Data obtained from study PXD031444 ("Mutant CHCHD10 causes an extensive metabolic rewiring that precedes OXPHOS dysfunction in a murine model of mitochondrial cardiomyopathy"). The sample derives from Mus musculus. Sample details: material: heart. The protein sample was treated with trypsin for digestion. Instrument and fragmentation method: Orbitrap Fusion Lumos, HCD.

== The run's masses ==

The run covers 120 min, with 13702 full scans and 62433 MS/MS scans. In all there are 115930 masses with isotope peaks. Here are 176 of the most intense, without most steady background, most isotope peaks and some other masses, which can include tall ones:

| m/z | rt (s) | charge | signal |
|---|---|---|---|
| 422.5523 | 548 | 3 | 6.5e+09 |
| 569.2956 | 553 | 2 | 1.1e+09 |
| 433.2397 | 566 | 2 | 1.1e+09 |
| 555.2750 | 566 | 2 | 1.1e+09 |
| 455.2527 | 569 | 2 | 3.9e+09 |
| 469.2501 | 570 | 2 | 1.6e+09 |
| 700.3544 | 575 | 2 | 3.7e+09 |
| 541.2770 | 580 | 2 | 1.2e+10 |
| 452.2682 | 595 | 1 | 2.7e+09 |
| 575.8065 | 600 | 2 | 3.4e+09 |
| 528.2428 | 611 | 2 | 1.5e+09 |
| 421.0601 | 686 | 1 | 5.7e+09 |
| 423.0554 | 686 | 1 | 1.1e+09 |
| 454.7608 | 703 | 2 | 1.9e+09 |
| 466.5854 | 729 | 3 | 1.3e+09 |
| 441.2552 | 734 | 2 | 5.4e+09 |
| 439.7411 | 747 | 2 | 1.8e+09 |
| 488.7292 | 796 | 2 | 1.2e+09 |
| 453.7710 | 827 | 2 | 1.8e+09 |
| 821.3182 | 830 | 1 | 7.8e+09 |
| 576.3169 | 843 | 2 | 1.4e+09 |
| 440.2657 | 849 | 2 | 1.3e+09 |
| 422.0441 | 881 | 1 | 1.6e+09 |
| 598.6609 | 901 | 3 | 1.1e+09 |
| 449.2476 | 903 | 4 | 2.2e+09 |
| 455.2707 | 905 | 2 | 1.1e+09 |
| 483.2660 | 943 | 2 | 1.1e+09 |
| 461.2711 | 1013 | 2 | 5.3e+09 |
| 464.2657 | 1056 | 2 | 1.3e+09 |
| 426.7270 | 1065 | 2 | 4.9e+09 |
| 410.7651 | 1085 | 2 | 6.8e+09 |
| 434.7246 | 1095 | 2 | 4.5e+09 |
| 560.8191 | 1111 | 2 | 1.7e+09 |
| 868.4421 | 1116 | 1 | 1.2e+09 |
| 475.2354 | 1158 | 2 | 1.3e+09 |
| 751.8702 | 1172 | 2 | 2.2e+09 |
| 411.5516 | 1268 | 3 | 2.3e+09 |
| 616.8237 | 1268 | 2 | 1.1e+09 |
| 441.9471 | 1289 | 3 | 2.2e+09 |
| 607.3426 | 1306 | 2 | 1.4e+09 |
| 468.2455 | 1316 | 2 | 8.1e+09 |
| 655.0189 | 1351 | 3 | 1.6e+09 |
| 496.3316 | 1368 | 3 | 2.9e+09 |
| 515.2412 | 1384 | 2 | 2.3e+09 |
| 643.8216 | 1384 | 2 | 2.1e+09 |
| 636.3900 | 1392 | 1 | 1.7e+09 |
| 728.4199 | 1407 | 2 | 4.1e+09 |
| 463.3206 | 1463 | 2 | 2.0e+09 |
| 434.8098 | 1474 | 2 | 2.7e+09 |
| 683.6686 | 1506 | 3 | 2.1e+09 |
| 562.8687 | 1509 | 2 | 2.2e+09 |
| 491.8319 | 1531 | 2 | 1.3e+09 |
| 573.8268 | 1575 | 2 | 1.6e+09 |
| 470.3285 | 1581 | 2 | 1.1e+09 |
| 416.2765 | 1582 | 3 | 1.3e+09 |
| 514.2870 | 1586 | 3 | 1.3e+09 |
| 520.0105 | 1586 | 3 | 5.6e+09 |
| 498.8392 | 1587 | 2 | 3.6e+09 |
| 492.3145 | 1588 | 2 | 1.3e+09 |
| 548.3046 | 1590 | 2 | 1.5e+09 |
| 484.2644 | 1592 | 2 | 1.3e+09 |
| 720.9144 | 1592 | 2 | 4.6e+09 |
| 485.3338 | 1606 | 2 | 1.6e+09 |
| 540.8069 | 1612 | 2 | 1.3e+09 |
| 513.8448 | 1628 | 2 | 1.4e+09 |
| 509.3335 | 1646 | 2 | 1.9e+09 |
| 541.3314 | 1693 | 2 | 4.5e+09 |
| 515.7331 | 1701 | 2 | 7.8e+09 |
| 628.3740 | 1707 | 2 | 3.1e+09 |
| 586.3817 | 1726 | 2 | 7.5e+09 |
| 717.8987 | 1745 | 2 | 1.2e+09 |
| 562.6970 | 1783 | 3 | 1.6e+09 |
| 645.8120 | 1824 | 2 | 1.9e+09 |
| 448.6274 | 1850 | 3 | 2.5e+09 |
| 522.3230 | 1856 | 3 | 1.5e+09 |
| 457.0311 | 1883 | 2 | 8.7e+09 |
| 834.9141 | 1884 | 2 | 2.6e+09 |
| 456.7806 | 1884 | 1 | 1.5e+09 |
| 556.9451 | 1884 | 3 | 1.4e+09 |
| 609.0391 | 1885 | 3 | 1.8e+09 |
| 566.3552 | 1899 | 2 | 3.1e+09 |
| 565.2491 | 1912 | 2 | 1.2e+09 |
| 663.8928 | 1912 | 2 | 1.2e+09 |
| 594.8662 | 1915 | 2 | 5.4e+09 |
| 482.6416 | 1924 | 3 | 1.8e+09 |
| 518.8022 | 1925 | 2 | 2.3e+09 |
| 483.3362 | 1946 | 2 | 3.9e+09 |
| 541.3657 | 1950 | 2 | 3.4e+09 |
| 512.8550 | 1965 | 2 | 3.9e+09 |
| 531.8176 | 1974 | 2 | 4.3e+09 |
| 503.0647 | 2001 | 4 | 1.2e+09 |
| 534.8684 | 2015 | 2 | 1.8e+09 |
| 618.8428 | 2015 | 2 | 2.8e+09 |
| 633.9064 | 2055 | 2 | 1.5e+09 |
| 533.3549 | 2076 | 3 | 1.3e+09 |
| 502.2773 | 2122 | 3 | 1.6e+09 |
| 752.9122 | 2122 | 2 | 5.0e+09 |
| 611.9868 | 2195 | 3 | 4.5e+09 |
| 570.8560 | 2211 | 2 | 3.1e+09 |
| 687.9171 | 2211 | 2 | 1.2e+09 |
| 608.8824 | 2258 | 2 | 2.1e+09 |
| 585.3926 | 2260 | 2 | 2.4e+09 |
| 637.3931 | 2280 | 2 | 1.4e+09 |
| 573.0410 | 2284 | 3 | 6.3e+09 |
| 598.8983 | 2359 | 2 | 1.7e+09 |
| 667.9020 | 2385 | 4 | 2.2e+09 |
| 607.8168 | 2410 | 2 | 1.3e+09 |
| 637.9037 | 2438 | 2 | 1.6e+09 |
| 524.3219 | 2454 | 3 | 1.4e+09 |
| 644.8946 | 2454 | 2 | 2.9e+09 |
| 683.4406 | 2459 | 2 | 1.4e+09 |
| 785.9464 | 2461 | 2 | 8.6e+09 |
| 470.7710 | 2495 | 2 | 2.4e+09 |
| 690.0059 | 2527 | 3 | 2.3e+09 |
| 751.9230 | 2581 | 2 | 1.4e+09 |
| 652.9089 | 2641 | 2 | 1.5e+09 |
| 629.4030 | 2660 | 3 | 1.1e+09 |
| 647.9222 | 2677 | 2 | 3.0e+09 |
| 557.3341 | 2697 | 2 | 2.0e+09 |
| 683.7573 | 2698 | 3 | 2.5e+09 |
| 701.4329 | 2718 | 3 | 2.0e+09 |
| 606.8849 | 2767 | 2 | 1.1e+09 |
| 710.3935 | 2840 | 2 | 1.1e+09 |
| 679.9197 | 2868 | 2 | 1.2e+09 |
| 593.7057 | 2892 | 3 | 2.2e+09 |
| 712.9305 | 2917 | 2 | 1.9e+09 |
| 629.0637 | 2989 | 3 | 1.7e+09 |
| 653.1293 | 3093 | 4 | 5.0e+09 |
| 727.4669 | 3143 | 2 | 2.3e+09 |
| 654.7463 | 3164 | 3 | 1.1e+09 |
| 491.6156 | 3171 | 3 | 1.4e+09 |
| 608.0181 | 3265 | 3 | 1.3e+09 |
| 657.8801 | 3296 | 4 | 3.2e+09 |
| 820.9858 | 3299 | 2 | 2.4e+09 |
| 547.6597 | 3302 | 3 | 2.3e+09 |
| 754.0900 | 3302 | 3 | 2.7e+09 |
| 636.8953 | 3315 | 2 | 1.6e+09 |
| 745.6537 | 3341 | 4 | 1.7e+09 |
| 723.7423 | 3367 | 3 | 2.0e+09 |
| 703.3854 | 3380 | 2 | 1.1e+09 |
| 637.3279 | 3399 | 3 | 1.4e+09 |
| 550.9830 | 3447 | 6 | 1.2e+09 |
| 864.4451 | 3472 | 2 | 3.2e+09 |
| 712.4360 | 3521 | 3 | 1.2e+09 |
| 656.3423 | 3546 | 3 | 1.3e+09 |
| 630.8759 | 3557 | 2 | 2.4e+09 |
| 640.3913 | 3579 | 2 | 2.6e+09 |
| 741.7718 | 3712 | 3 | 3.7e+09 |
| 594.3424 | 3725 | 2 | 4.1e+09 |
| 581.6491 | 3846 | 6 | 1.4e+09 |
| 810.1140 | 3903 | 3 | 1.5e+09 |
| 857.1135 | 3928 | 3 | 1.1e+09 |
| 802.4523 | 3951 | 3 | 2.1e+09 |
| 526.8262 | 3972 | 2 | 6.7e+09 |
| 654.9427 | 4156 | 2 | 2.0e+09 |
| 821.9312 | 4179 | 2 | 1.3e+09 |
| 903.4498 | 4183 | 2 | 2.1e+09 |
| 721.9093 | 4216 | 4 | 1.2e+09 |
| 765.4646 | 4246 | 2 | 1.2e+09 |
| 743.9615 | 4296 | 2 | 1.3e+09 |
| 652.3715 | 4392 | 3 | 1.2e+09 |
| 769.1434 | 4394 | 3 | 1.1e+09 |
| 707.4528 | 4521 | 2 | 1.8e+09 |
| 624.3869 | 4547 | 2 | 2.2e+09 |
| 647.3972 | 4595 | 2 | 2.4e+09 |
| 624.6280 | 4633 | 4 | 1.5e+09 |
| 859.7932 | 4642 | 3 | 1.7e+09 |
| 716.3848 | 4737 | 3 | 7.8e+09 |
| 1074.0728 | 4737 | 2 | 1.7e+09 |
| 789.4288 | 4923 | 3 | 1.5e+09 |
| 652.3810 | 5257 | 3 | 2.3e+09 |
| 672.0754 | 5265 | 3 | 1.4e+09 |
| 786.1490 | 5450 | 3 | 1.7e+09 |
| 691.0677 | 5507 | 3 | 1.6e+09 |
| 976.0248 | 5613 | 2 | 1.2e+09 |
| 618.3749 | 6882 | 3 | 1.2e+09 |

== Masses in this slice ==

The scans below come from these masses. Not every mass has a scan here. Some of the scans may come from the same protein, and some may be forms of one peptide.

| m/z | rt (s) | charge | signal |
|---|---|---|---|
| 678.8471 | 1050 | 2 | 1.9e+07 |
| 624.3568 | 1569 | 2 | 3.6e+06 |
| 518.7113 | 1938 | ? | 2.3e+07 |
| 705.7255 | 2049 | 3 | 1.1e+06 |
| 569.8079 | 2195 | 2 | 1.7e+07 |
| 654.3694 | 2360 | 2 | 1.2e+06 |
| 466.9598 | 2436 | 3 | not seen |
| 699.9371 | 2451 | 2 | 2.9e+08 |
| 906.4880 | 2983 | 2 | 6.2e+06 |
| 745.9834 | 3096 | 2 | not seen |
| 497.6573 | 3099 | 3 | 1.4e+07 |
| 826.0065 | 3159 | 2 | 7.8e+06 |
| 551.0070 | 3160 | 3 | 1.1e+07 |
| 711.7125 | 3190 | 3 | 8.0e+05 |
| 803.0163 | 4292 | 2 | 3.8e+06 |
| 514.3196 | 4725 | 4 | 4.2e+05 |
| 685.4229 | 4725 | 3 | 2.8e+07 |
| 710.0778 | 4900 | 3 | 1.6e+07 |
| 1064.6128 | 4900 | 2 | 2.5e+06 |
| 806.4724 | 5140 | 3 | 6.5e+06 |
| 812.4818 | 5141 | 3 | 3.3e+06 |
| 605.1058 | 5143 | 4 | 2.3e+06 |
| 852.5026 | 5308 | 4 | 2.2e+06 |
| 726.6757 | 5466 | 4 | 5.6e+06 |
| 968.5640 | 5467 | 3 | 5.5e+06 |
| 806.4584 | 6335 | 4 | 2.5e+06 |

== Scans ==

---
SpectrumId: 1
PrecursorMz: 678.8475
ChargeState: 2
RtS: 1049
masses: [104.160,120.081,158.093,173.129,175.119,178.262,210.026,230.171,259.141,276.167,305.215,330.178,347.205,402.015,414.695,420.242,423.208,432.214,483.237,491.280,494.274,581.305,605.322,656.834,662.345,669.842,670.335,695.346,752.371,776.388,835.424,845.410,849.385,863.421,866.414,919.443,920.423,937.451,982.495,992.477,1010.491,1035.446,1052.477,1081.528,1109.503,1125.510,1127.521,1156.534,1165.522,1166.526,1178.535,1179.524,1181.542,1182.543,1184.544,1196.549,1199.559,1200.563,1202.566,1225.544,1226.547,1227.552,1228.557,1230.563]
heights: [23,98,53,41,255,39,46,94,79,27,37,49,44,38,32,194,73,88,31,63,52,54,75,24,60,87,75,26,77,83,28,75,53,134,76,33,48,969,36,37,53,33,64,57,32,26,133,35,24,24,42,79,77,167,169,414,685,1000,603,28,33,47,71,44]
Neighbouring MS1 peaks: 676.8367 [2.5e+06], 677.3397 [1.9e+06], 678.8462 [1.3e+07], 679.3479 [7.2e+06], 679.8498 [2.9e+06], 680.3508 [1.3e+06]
What it could be:
1. (+304.21)-DANGNSFATR (confident)
Annotated peaks: F immonium (120.081); y1-NH3 (158.093); y1 (175.119); y2-NH3 (259.141); y2 (276.167); intact tag (305.215); y3-NH3 (330.178); y3 (347.205); b1 (420.242); b2 (491.280); y4 (494.274); y5 (581.305); b3 (605.322); b4 (662.345); prec-H2O^2 (669.842); prec-NH3^2 (670.335); y6 (695.346); y7 (752.371); b5 (776.388); a6 (835.424); b6-H2O (845.410); y8-NH3 (849.385); b6 (863.421); y8 (866.414); y9-H2O (919.443); y9-NH3 (920.423); y9 (937.451); a7 (982.495); b7-H2O (992.477); b7 (1010.491); b8 (1081.528)

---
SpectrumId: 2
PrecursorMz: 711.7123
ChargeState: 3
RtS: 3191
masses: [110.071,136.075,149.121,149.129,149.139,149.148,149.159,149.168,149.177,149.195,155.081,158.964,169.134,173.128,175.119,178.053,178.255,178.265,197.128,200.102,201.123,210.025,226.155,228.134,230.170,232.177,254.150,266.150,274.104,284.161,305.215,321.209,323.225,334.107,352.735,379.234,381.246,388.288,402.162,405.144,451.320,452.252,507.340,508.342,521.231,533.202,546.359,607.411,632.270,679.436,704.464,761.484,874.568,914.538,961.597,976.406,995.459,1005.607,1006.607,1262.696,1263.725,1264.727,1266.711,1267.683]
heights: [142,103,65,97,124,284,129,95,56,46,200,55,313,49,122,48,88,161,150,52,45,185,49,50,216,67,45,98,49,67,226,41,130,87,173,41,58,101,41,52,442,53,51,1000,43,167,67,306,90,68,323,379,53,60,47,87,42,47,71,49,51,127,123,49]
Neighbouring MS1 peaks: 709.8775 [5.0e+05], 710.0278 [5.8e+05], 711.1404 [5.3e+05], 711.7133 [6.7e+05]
What it could be:
1. MSDAQVQTDPVSIGPVGK(+304.21) (confident)
Annotated peaks: int(GP) (155.081); int(PV-CO) (169.134); int(SI-CO) (173.128); int(PV) (197.128); int(AQ) (200.102); int(SI) (201.123); int(QV) (228.134); int(GPV) (254.150); int(PVS-H2O) (266.150); int(SDA) (274.104); int(PVS) (284.161); intact tag (305.215); b3 (334.107); y4^2 (352.735); y5^2 (381.246); int(SDAQ) (402.162); b4 (405.144); y1 (451.320); y2 (508.342); b5 (533.202); y3 (607.411); b6 (632.270); y4 (704.464); y5 (761.484); y6 (874.568); y7 (961.597); b9 (976.406)

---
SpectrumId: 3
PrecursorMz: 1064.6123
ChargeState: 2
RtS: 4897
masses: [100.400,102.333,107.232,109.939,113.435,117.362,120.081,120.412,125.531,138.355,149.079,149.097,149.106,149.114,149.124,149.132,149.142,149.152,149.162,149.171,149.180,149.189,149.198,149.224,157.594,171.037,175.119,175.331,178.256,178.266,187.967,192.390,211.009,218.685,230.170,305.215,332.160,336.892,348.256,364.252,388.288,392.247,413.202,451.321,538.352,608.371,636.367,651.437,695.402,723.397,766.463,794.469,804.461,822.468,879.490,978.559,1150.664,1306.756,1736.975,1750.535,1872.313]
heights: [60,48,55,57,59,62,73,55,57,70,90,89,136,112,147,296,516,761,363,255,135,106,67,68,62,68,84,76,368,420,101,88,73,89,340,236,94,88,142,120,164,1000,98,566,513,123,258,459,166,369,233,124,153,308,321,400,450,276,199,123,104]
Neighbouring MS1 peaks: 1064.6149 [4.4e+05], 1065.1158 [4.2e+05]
What it could be:
1. (+304.21)-SPFSVGVSPSLDLSK(+304.21) (confident)
Annotated peaks: F immonium (120.081); intact tag (305.215); int(PFS) (332.160); a1 (364.252); b1 (392.247); int(PSLD) (413.202); y1 (451.321); y2 (538.352); a3 (608.371); b3 (636.367); y3 (651.437); a4 (695.402); b4 (723.397); y4 (766.463); a5 (794.469); b5-H2O (804.461); b5 (822.468); b6 (879.490); b7 (978.559); y8 (1150.664); y10 (1306.756); y14 (1736.975)

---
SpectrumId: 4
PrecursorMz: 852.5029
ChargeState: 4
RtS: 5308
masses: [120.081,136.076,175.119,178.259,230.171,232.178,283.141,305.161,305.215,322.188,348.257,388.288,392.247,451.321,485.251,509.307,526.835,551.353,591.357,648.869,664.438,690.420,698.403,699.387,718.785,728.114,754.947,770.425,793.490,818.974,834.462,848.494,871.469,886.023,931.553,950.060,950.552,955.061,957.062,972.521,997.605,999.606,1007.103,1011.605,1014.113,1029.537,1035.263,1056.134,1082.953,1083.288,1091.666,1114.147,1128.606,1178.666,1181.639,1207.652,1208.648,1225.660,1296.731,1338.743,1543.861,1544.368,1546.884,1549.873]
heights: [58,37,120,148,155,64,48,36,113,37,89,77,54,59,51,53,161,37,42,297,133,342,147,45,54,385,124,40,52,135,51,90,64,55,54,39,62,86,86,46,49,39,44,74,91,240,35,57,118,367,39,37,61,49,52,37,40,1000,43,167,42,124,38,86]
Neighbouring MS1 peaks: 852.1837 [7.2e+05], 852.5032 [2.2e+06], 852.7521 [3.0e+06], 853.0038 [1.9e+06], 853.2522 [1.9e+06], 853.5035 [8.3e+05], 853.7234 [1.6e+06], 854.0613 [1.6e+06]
What it could be:
1. (+304.21)-SLK(+304.21)DEDVLQK(+304.21)LPVGTTATLYFR (confident)
Annotated peaks: F immonium (120.081); Y immonium (136.076); y1 (175.119); y2-NH3 (305.161); intact tag (305.215); y2 (322.188); b1 (392.247); y3 (485.251); b4^2 (526.835); b5^2 (591.357); b6^2 (648.869); b10^3 (690.420); b7^2 (698.403); y5 (699.387); b11^3 (728.114); b8^2 (754.947); y6 (770.425); b13^3 (793.490); b9^2 (818.974); y7 (871.469); y13^2 (886.023); y14^2 (950.060); y8 (972.521); y9 (1029.537); y16^2 (1056.134); b11^2 (1091.666); y10 (1128.606); y11-H2O (1207.652); y11-H2O isotope (1208.648); y11 (1225.660); b6 (1296.731); y12 (1338.743)

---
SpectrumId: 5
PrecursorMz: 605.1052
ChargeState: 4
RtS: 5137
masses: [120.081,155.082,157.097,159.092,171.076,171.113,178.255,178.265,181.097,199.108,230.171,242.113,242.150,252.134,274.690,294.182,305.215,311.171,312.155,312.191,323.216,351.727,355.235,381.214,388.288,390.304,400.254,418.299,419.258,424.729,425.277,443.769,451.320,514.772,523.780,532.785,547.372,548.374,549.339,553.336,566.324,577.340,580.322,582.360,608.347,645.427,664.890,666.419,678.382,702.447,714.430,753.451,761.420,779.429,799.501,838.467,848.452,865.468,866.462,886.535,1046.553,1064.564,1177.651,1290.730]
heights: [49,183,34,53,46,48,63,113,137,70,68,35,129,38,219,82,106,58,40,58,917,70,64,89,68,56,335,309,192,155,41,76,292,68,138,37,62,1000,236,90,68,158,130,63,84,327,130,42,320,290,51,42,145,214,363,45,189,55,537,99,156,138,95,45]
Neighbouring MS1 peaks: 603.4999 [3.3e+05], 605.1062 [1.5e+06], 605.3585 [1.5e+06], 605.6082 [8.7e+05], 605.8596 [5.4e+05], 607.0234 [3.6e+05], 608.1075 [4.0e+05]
What it could be:
1. (+304.21)-IMETSPTLLQISPGPPK(+304.21) (confident)
Annotated peaks: int(PG) (155.082); int(PT-CO) (171.113); int(PT-H2O) (181.097); int(PT) (199.108); int(SPG) (242.113); int(LQ) (242.150); int(PGP) (252.134); y2^2 (274.690); int(PTL-H2O) (294.182); intact tag (305.215); int(PTL) (312.191); y3^2 (323.216); y4^2 (351.727); int(LLQ) (355.235); a1 (390.304); y5^2 (400.254); b1 (418.299); int(PTLL) (425.277); y6^2 (443.769); y1 (451.320); y2 (548.374); b2 (549.339); int(PTLLQ) (553.336); y3 (645.427); int(PTLLQI) (666.419); b3 (678.382); y4 (702.447); b4-H2O (761.420); b4 (779.429); y5 (799.501); a5 (838.467); b5-H2O (848.452); b5 (866.462); y6 (886.535); b7-H2O (1046.553); b7 (1064.564); b8 (1177.651); b9 (1290.730)

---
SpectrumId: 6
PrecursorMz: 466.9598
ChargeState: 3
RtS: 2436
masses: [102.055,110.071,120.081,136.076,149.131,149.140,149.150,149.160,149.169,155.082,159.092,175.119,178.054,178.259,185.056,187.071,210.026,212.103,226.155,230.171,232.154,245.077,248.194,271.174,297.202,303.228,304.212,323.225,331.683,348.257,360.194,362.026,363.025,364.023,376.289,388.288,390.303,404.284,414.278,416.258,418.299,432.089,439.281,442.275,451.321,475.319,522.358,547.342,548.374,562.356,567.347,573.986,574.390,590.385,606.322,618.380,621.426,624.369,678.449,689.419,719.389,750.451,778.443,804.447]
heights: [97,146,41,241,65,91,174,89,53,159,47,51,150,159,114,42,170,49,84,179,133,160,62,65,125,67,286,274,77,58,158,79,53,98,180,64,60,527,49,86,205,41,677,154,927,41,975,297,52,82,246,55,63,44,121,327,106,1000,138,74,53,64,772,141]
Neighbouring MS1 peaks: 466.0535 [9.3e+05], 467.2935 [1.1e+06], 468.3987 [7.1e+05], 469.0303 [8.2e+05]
What it could be:
1. (+304.21)-VYGPGVAK(+304.21) (confident)
Annotated peaks: Y immonium (136.076); int(GP) (155.082); int(GPG) (212.103); a1 (376.289); b1 (404.284); y1 (451.321); y2 (522.358); b2 (567.347); y3 (621.426); b3 (624.369); y4 (678.449); a5 (750.451); b5 (778.443)

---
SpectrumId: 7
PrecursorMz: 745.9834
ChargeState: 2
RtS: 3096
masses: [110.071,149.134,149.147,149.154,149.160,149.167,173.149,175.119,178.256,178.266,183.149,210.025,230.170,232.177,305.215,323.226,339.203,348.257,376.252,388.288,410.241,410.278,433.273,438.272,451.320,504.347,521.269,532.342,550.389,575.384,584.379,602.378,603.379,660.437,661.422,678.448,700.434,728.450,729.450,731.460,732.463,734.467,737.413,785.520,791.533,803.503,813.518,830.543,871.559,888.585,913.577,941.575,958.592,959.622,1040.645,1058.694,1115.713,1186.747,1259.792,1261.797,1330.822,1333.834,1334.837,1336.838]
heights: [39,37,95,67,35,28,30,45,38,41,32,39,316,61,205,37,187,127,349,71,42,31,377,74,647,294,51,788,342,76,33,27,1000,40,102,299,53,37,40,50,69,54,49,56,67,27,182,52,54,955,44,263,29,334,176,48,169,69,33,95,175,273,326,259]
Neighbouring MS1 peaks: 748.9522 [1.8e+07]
What it could be:
1. (+304.21)-AGVAPLQVK(+304.21) (confident)
Annotated peaks: intact tag (305.215); int(PLQ) (339.203); a1 (348.257); b1 (376.252); int(APLQ) (410.241); b2 (433.273); int(PLQV) (438.272); y1 (451.320); a3 (504.347); b3 (532.342); y2 (550.389); a4 (575.384); b4 (603.379); y3-H2O (660.437); y3-NH3 (661.422); y3 (678.448); b5 (700.434); a6 (785.520); y4 (791.533); b6 (813.518); y5-NH3 (871.559); y5 (888.585); a7 (913.577); b7 (941.575); y6 (959.622); b8 (1040.645); y7 (1058.694); y8 (1115.713)

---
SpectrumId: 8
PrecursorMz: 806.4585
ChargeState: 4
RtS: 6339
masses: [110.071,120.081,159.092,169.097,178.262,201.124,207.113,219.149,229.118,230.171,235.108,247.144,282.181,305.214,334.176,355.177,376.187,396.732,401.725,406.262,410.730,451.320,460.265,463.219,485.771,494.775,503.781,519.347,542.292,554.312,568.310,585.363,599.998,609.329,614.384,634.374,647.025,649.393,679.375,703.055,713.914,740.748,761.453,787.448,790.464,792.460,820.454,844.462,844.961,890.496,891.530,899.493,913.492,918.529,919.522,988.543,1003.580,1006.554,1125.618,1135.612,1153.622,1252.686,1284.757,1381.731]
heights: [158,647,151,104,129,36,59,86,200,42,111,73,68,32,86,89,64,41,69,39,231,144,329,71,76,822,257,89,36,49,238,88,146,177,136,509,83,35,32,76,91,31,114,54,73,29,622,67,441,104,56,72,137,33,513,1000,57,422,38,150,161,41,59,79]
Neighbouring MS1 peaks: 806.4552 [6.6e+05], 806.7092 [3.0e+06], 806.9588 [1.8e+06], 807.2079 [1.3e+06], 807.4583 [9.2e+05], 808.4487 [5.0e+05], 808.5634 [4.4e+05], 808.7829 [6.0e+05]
What it could be:
1. (+304.21)-FK(+304.21)IGDQEFDHLPALLEFYK(+304.21) (confident)
Annotated peaks: H immonium (110.071); F immonium (120.081); int(LPA) (282.181); intact tag (305.214); y1 (451.320); b5^2 (585.363); b10^3 (609.329); y2 (614.384); y8-NH3^2 (634.374); b11^3 (647.025); b6^2 (649.393); b12^3 (679.375); b13^3 (703.055); b7^2 (713.914); b14^3 (740.748); y3 (761.453); b8^2 (787.448); b9^2 (844.961); y4 (890.496); b10^2 (913.492); y5 (1003.580); y8 (1284.757)

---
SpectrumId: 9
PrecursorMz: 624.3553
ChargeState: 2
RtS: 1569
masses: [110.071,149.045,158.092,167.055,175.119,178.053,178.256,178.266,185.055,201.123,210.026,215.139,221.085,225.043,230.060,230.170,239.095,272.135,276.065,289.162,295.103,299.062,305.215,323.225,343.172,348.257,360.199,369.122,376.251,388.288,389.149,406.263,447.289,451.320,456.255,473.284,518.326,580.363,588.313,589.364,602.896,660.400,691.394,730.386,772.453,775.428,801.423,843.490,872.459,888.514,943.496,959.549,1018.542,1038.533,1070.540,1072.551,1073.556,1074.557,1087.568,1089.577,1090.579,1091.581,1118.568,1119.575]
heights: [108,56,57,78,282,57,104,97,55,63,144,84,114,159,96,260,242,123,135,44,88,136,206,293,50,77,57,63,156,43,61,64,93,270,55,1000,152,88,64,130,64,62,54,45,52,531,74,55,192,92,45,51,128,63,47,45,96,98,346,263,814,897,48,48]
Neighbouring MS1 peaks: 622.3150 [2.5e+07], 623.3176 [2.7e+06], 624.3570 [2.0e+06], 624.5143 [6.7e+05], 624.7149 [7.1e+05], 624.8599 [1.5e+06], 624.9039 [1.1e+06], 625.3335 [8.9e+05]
What it could be:
1. (+304.21)-AAAAADLANR (confident)
Annotated peaks: y1-NH3 (158.092); y1 (175.119); y2-NH3 (272.135); y2 (289.162); intact tag (305.215); y3-NH3 (343.172); a1 (348.257); y3 (360.199); b1 (376.251); b2 (447.289); y4-NH3 (456.255); y4 (473.284); b3 (518.326); y5 (588.313); b4 (589.364); b5 (660.400); y7 (730.386); b6 (775.428); y8 (801.423); y9 (872.459); b7 (888.514); b8 (959.549)

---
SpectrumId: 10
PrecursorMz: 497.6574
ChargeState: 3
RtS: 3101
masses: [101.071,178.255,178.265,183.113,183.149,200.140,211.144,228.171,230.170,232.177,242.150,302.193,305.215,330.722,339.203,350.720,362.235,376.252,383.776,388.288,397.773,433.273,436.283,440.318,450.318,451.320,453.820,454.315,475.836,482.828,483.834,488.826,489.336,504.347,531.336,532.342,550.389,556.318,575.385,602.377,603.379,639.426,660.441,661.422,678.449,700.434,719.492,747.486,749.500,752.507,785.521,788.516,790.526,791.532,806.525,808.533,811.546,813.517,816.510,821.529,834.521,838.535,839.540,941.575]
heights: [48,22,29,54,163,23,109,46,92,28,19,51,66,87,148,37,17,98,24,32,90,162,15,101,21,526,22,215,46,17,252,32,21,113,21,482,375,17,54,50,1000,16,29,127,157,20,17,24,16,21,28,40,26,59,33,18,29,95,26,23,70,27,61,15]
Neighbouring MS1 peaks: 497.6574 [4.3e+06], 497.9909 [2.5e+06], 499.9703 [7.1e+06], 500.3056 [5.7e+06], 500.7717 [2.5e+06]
The same neutral mass as scan 7, at another charge and at about the same time. Recurring here: scan 7's b4, b5, b6, b7, y1, y2, y3 and y4.
What it could be:
1. (+304.21)-AGVAPLQVK(+304.21) (confident)
Annotated peaks: Q immonium (101.071); int(PL-CO) (183.149); int(PL) (211.144); int(LQ) (242.150); intact tag (305.215); int(PLQ) (339.203); b1 (376.252); b2 (433.273); y5-NH3^2 (436.283); y1 (451.320); a3 (504.347); b3 (532.342); y2 (550.389); a4 (575.385); b4 (603.379); y3-H2O (660.441); y3-NH3 (661.422); y3 (678.449); b5 (700.434); a6 (785.521); y4 (791.532); b6 (813.517); b7 (941.575)

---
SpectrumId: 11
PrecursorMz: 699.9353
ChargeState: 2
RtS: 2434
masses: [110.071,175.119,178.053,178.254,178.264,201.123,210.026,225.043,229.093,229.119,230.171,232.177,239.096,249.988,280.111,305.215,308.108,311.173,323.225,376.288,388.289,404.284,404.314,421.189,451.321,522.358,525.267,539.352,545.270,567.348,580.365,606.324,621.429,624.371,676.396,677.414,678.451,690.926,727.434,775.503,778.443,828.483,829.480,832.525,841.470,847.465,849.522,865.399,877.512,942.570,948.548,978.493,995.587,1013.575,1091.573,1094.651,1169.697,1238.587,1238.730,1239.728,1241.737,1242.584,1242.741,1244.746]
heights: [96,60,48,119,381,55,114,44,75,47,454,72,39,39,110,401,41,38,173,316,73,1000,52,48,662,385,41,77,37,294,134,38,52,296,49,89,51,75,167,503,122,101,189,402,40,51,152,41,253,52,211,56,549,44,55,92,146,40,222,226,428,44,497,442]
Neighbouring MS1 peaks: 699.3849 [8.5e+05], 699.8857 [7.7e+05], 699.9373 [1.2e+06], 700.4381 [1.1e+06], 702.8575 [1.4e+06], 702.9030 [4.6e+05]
The same neutral mass as scan 6, at another charge and at about the same time. The peaks in common include that scan's b1, b2, b3, b5, y1, y2, y3 and y4.
What it could be:
1. (+304.21)-VYGPGVAK(+304.21) (confident)
Annotated peaks: intact tag (305.215); int(GPGV) (311.173); a1 (376.288); b1 (404.284); y1 (451.321); y2 (522.358); a2 (539.352); b2 (567.348); y3 (621.429); b3 (624.371); y4 (678.451); prec-H2O^2 (690.926); y5 (775.503); b5 (778.443); y6 (832.525); a6 (849.522); b6 (877.512); b7 (948.548); y7 (995.587)

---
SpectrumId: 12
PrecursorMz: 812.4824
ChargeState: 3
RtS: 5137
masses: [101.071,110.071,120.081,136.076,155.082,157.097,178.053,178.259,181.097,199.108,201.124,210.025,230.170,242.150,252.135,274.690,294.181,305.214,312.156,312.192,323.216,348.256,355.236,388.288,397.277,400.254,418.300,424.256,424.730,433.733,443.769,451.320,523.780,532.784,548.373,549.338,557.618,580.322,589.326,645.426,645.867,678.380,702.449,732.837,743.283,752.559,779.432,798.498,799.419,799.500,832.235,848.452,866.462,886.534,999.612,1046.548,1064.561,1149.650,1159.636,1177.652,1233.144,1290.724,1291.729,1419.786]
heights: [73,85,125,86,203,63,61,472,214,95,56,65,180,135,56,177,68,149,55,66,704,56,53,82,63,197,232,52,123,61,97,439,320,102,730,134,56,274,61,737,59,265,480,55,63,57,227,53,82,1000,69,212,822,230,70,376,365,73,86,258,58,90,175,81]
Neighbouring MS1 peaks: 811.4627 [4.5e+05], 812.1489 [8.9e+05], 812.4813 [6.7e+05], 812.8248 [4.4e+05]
What it could be:
1. (+304.21)-IMETSPTLLQISP(+15.99)GPPK(+304.21) via the M+2 peak (probable)
Annotated peaks: Q immonium (101.071); int(GP) (155.082); int(PT-H2O) (181.097); int(PT) (199.108); int(IS) (201.124); int(LQ) (242.150); int(GPP) (252.135); y2^2 (274.690); int(PTL-H2O) (294.181); intact tag (305.214); int(PTL) (312.192); y3^2 (323.216); int(LLQ) (355.236); b1 (418.300); y1 (451.320); y2 (548.373); b2 (549.338); y3 (645.426); b3 (678.380); y4 (702.449); b4 (779.432); b5-H2O (848.452); b5 (866.462); b7-H2O (1046.548); b7 (1064.561); a8 (1149.650); b8-H2O (1159.636); b8 (1177.652); b9 (1290.724); b9 isotope (1291.729)

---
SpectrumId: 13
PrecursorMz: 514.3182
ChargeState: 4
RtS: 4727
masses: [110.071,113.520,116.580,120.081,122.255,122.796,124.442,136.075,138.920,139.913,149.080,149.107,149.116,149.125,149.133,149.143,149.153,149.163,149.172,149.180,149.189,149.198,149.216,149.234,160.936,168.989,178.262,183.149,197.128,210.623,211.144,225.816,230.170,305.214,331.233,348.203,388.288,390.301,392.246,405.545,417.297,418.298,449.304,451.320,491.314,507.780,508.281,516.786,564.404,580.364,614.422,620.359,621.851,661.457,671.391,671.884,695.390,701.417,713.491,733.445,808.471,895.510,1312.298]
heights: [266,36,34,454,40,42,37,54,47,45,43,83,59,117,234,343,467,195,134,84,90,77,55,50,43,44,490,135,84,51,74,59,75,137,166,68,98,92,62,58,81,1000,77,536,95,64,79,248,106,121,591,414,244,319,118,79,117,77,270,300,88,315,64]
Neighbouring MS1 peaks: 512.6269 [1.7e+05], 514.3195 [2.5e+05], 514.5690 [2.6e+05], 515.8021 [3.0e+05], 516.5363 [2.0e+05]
What it could be:
1. (+304.21)-LPVVVPLHSLDEK(+304.21) (confident)
Annotated peaks: H immonium (110.071); int(PL-CO) (183.149); int(PV) (197.128); int(PL) (211.144); intact tag (305.214); y3^2 (348.203); a1 (390.301); b1 (418.298); y1 (451.320); y6-H2O^2 (507.780); y6-NH3^2 (508.281); y6^2 (516.786); y2 (580.364); b3 (614.422); y8^2 (621.851); y9^2 (671.391); y3 (695.390); b4 (713.491); y4 (808.471); y5 (895.510)

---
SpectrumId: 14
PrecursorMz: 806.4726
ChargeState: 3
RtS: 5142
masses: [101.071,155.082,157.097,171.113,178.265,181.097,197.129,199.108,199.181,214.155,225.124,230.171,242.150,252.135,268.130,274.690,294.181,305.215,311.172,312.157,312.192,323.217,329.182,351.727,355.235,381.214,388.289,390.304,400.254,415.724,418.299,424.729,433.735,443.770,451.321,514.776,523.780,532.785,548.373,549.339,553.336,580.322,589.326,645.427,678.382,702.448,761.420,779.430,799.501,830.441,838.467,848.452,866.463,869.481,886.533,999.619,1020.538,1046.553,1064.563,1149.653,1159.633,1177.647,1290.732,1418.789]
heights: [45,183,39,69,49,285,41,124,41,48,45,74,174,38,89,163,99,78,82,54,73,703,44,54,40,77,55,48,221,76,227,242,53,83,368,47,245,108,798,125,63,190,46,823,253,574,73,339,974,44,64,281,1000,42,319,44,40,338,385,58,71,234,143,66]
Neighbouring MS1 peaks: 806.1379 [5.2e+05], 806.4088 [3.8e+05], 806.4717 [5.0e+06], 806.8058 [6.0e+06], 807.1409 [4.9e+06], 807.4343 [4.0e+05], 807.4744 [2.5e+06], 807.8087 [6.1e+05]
Same neutral mass as scan 5, at another charge and at about the same time. The peaks in common include scan 5's y3, y3^2, y4, y4^2, y5, y5^2, y6 and y6^2.
What it could be:
1. (+304.21)-IMETSPTLLQISPGPPK(+304.21) (confident)
Annotated peaks: Q immonium (101.071); int(PG) (155.082); int(PT-CO) (171.113); int(PT-H2O) (181.097); int(PT) (199.108); int(LQ-CO) (214.155); int(LQ) (242.150); int(PGP) (252.135); y2^2 (274.690); int(PTL-H2O) (294.181); intact tag (305.215); int(QIS-H2O) (311.172); int(PTL) (312.192); y3^2 (323.217); int(QIS) (329.182); y4^2 (351.727); int(LLQ) (355.235); a1 (390.304); y5^2 (400.254); b1 (418.299); y6^2 (443.770); y1 (451.321); y2 (548.373); b2 (549.339); int(PTLLQ) (553.336); y3 (645.427); b3 (678.382); y4 (702.448); b4-H2O (761.420); b4 (779.430); y5 (799.501); a5 (838.467); b5-H2O (848.452); b5 (866.463); y6 (886.533); y7 (999.619); b7-H2O (1046.553); b7 (1064.563); a8 (1149.653); b8-H2O (1159.633); b8 (1177.647); b9 (1290.732); b10 (1418.789)

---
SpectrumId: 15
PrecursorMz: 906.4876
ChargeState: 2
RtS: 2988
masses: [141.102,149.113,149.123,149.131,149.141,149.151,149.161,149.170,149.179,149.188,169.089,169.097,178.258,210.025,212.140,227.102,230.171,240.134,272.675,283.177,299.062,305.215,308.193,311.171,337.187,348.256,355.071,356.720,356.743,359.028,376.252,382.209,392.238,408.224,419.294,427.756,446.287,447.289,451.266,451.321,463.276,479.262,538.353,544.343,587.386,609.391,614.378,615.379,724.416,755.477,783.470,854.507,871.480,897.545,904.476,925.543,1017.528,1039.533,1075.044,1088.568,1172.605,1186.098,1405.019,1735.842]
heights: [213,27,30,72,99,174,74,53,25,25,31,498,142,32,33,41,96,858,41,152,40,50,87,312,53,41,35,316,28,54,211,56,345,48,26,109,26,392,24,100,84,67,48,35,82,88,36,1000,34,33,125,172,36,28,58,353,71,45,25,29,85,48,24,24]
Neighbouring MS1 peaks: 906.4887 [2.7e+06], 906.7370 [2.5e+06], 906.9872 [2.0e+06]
What it could be:
1. (+304.21)-AHVAPC(+57.02)FDASK(+304.21) via the M+1 peak (possible)
Annotated peaks: intact tag (305.215); a1 (348.256); b1 (376.252); y1 (451.321); y2 (538.353); y3 (609.391); y4 (724.416); y5 (871.480)

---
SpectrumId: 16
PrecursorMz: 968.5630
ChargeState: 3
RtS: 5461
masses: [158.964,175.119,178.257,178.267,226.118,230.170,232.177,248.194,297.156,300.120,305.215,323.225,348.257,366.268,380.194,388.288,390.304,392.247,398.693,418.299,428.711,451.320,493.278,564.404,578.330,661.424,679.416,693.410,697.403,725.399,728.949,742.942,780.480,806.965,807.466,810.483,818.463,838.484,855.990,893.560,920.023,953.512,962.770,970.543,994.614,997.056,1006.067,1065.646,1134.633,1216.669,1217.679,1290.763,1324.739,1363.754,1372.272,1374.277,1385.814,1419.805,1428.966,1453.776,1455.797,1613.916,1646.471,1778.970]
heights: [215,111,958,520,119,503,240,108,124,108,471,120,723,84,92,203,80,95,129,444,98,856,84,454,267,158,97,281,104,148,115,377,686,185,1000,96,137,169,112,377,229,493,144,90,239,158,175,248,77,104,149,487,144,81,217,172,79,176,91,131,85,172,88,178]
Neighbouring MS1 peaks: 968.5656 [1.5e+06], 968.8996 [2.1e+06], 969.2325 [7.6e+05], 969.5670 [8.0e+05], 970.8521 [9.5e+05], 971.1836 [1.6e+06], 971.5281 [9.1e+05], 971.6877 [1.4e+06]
What it could be:
1. (+304.21)-LC(+57.02)FLDK(+304.21)VEPQATISEIK(+304.21) (confident)
Annotated peaks: int(PQ) (226.118); int(PQA) (297.156); intact tag (305.215); a1 (390.304); b1 (418.299); y1 (451.320); y2 (564.404); b2 (578.330); int(LDK(+304.21)) (661.424); b6^2 (693.410); a3 (697.403); b3 (725.399); b7^2 (742.942); y4 (780.480); b8^2 (807.466); a4 (810.483); b4 (838.484); b9^2 (855.990); y5 (893.560); b10^2 (920.023); b5 (953.512); y6 (994.614); b12-H2O^2 (997.056); b12^2 (1006.067); y7 (1065.646); y9 (1290.763); b6 (1385.814); y10 (1419.805); b8 (1613.916)

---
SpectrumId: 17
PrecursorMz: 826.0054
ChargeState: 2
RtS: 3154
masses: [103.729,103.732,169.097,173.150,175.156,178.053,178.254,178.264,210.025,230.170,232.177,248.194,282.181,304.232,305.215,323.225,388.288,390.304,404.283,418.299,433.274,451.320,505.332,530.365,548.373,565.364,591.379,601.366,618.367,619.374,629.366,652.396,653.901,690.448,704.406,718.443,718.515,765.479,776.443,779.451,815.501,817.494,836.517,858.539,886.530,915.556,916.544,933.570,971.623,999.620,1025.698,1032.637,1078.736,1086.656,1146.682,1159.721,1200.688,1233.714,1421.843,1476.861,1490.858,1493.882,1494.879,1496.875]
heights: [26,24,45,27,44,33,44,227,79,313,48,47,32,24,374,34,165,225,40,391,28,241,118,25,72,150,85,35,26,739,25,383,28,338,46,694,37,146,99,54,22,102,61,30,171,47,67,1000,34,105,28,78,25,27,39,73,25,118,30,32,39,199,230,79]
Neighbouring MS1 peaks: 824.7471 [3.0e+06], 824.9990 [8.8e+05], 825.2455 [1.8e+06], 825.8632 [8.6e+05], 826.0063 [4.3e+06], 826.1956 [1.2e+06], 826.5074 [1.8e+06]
What it could be:
1. (+304.21)-ISNVPAISNK(+304.21) (confident)
Annotated peaks: int(PA) (169.097); int(PAI) (282.181); intact tag (305.215); a1 (390.304); b1 (418.299); y1 (451.320); b2 (505.332); y2 (565.364); a3 (591.379); b3-H2O (601.366); b3 (619.374); y3 (652.396); a4 (690.448); b4 (718.443); y4 (765.479); b5 (815.501); prec-NH3^2 (817.494); y5 (836.517); a6 (858.539); b6 (886.530); y6-H2O (915.556); y6-NH3 (916.544); y6 (933.570); a7 (971.623); b7 (999.620); y7 (1032.637); b8 (1086.656); y8 (1146.682); b9 (1200.688); y9 (1233.714)

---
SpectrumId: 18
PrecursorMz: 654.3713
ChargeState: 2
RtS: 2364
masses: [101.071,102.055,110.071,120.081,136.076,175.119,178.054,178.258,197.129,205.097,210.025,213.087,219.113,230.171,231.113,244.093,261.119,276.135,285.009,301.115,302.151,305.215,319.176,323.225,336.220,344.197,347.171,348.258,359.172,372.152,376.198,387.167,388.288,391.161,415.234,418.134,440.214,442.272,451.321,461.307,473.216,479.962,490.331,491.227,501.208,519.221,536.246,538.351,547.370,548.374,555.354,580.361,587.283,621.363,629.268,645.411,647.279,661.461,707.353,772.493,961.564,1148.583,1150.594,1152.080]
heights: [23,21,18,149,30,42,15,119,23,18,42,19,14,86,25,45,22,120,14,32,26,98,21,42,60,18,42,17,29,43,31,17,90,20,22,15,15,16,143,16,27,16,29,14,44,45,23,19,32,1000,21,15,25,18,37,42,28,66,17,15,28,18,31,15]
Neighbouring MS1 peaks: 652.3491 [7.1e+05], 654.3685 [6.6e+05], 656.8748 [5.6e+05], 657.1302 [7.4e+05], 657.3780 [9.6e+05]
What it could be:
1. AGFAGDQIPK(+304.21) (confident)
Annotated peaks: a2 (101.071); F immonium (120.081); int(GF) (205.097); int(FA) (219.113); int(DQ) (244.093); b3 (276.135); int(GDQ) (301.115); intact tag (305.215); a4 (319.176); b4 (347.171); int(AGDQ) (372.152); int(FAGD) (391.161); y1 (451.321); a6 (491.227); b6-H2O (501.208); b6 (519.221); y2 (548.374); b7-H2O (629.268); b7 (647.279); y3 (661.461); y4-NH3 (772.493); y6 (961.564)

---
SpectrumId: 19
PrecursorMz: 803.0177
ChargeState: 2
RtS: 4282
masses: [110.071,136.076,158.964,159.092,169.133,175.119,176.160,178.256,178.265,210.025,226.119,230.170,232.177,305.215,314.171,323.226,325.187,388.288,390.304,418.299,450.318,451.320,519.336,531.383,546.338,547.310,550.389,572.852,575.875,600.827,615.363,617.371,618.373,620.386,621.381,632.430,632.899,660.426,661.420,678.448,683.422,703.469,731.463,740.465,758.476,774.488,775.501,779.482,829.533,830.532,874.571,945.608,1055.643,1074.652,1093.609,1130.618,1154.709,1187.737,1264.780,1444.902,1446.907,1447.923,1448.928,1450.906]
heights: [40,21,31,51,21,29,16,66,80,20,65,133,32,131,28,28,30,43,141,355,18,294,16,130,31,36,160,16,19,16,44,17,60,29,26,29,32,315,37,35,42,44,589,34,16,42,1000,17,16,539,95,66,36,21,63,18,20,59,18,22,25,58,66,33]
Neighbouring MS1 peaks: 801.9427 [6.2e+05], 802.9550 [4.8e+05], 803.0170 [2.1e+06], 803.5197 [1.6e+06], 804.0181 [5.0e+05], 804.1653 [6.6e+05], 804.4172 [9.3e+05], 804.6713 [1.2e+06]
What it could be:
1. (+304.21)-ILEAVPQVK(+304.21) (confident)
Annotated peaks: int(PQ) (226.119); intact tag (305.215); int(LEA) (314.171); int(VPQ) (325.187); a1 (390.304); b1 (418.299); y1 (451.320); b2 (531.383); y2 (550.389); a3 (632.430); b3 (660.426); y3-NH3 (661.420); y3 (678.448); a4 (703.469); b4 (731.463); y4-NH3 (758.476); y4 (775.501); b5 (830.532); y5 (874.571); y6 (945.608); b7 (1055.643); y7 (1074.652); b8 (1154.709); y8 (1187.737)

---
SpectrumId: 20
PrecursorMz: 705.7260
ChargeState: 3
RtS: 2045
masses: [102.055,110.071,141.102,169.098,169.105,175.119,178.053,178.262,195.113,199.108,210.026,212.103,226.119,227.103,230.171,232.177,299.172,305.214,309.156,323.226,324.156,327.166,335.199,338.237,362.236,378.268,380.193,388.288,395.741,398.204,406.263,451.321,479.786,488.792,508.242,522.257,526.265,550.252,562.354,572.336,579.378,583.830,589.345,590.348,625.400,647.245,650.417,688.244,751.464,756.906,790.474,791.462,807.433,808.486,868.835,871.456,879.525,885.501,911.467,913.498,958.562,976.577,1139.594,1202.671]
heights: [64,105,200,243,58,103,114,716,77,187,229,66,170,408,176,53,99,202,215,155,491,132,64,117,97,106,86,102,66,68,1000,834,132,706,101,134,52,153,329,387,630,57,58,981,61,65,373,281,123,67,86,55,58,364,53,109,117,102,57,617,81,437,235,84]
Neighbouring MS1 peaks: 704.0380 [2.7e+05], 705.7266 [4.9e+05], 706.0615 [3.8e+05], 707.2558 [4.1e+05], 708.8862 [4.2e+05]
What it could be:
1. (+304.21)-TPSPPEPEPAGTAQK(+304.21) (confident)
Annotated peaks: E immonium (102.055); int(PA-CO) (141.102); int(PA) (169.098); int(PP) (195.113); int(PE-CO) (199.108); int(PAG) (226.119); int(PE) (227.103); intact tag (305.214); int(PPE) (324.156); int(PAGT) (327.166); a1 (378.268); y5-H2O^2 (395.741); int(PAGTA) (398.204); b1 (406.263); y1 (451.321); y7-H2O^2 (479.786); y7^2 (488.792); int(PSPPE) (508.242); int(PAGTAQ) (526.265); int(PPEPE) (550.252); a3 (562.354); b3-H2O (572.336); y2 (579.378); b3 (590.348); y3 (650.417); y4 (751.464); y5-H2O (790.474); y5-NH3 (791.462); y5 (808.486); y6 (879.525); a6 (885.501); b6 (913.498); y7-H2O (958.562); y7 (976.577); b8 (1139.594); y9 (1202.671)

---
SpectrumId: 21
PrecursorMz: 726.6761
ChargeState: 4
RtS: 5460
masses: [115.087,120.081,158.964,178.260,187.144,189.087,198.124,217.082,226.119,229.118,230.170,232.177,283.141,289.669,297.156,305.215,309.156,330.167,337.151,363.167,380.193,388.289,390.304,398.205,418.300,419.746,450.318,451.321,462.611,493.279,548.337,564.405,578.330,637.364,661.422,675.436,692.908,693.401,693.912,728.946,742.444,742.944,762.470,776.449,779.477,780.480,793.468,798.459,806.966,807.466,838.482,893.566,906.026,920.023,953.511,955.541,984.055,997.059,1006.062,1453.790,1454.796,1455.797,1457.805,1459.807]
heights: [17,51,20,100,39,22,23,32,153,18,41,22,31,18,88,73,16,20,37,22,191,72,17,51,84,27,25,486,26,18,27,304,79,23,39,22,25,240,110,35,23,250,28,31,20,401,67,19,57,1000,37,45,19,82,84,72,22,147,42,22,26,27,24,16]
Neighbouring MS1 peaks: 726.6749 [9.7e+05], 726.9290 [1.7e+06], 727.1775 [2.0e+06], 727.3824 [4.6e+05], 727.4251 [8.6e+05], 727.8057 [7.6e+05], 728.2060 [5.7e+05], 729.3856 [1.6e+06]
Same neutral mass as scan 16, in a different charge state and at about the same time. Shared peaks include that scan's b7^2, b8^2, b10^2, b12^2, y1, y2, y4 and y5.
What it could be:
1. (+304.21)-LC(+57.02)FLDK(+304.21)VEPQATISEIK(+304.21) (confident)
Annotated peaks: F immonium (120.081); int(SE-CO) (189.087); int(PQ-CO) (198.124); int(SE) (217.082); int(PQ) (226.119); int(LD) (229.118); int(PQA) (297.156); intact tag (305.215); int(ISE) (330.167); a1 (390.304); int(PQAT) (398.205); b1 (418.300); y1 (451.321); int(DK(+304.21)) (548.337); y2 (564.405); b2 (578.330); y9-NH3^2 (637.364); int(LDK(+304.21)) (661.422); y3-H2O (675.436); b7^2 (742.944); y4-H2O (762.470); int(DK(+304.21)VE) (776.449); y4 (780.480); b8-H2O^2 (798.459); b8^2 (807.466); b4 (838.482); y5 (893.566); b10^2 (920.023); b5 (953.511); b11^2 (955.541); b12-H2O^2 (997.059); b12^2 (1006.062)

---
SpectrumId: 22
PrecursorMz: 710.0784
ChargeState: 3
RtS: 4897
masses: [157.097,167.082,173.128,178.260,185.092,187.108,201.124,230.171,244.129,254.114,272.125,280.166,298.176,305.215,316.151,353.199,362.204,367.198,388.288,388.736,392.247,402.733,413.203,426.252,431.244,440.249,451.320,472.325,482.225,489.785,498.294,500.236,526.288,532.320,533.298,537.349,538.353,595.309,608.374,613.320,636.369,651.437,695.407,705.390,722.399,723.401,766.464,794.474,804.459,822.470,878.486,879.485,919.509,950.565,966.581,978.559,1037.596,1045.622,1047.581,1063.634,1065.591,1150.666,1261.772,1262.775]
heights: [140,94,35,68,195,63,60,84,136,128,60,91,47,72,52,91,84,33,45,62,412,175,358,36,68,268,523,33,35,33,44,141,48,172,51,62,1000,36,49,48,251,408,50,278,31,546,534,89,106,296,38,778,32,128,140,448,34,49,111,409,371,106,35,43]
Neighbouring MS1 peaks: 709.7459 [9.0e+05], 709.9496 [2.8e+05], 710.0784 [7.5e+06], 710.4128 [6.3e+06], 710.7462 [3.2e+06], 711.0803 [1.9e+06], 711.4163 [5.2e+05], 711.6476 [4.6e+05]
Same neutral mass as scan 3, in a different charge state and at about the same time. Recurring here: scan 3's b5, b6, b7, y1, y2, y3, y4 and y8.
What it could be:
1. (+304.21)-SPFSVGVSPSLDLSK(+304.21) (confident)
Annotated peaks: int(VG) (157.097); int(SP-H2O) (167.082); int(SL-CO) (173.128); int(SP) (185.092); int(SV) (187.108); int(SL) (201.124); int(SVG) (244.129); int(SPS-H2O) (254.114); int(SPS) (272.125); int(PSL-H2O) (280.166); int(PSL) (298.176); intact tag (305.215); int(SLD) (316.151); b1 (392.247); int(PSLD) (413.203); y1 (451.320); y12^3 (498.294); int(PSLDL) (526.288); y7^2 (532.320); y2 (538.353); a3 (608.374); int(PSLDLS) (613.320); b3 (636.369); y3 (651.437); a4 (695.407); b4-H2O (705.390); b4 (723.401); y4 (766.464); a5 (794.474); b5-H2O (804.459); b5 (822.470); b6 (879.485); a7 (950.565); y6 (966.581); b7 (978.559); a8 (1037.596); y7-H2O (1045.622); b8-H2O (1047.581); y7 (1063.634); b8 (1065.591); y8 (1150.666)

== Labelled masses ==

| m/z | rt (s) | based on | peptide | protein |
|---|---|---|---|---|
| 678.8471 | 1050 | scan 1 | (+304.21)-DANGNSFATR | Rps4x |
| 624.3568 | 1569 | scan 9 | (+304.21)-AAAAADLANR | Clpx |
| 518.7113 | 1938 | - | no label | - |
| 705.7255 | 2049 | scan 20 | (+304.21)-TPSPPEPEPAGTAQK(+304.21) | Bcas1 |
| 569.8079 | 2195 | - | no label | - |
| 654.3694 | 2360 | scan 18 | AGFAGDQIPK(+304.21) | Actr1b (or a close relative) |
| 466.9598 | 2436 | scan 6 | (+304.21)-VYGPGVAK(+304.21) | Flna |
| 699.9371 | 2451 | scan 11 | (+304.21)-VYGPGVAK(+304.21) | Flna |
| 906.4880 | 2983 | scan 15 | (+304.21)-AHVAPC(+57.02)FDASK(+304.21) via the M+1 peak (uncertain) | Flna, if the peptide is right |
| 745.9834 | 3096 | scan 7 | (+304.21)-AGVAPLQVK(+304.21) | Flna |
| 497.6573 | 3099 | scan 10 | (+304.21)-AGVAPLQVK(+304.21) | Flna |
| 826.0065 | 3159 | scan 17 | (+304.21)-ISNVPAISNK(+304.21) | Prelp |
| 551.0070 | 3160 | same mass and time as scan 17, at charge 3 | (+304.21)-ISNVPAISNK(+304.21) | Prelp |
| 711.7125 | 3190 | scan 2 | MSDAQVQTDPVSIGPVGK(+304.21) | Bcas1 |
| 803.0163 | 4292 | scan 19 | (+304.21)-ILEAVPQVK(+304.21) | Gmpr |
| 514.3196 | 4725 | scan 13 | (+304.21)-LPVVVPLHSLDEK(+304.21) | Clpx |
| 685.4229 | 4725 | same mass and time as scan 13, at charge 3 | (+304.21)-LPVVVPLHSLDEK(+304.21) | Clpx |
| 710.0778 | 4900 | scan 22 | (+304.21)-SPFSVGVSPSLDLSK(+304.21) | Flna |
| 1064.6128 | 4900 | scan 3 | (+304.21)-SPFSVGVSPSLDLSK(+304.21) | Flna |
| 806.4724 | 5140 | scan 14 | (+304.21)-IMETSPTLLQISPGPPK(+304.21) | Rab11fip5 |
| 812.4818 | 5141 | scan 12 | (+304.21)-IMETSPTLLQISP(+15.99)GPPK(+304.21) via the M+2 peak | Rab11fip5 |
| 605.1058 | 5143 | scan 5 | (+304.21)-IMETSPTLLQISPGPPK(+304.21) | Rab11fip5 |
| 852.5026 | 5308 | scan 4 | (+304.21)-SLK(+304.21)DEDVLQK(+304.21)LPVGTTATLYFR | Tecr |
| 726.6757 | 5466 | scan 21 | (+304.21)-LC(+57.02)FLDK(+304.21)VEPQATISEIK(+304.21) | Tecr |
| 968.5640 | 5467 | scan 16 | (+304.21)-LC(+57.02)FLDK(+304.21)VEPQATISEIK(+304.21) | Tecr |
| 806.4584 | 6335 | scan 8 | (+304.21)-FK(+304.21)IGDQEFDHLPALLEFYK(+304.21) | Crkl |

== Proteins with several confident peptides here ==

- Scans 2 and 20: 2 peptides of Breast carcinoma-amplified sequence 1 homolog (Bcas1, Q80YN3). These scans cover residues 523-537 and 614-631 of its 633 residues.
- Scans 3, 6, 7, 10, 11 and 22: 3 peptides of Filamin-A (Flna, Q8BTM8). These scans cover residues 774-781, 959-973 and 1478-1486 of its 2647 residues. Scan 15 may belong here too.
- Scans 4, 16 and 21: 2 peptides of Very-long-chain enoyl-CoA reductase (Tecr, Q9CY27). These scans cover residues 17-33 and 58-79 of its 308 residues.
- Scans 9 and 13: 2 peptides of ATP-dependent clpX-like chaperone, mitochondrial (Clpx, Q9JHS4). These scans cover residues 454-463 and 501-513 of its 634 residues.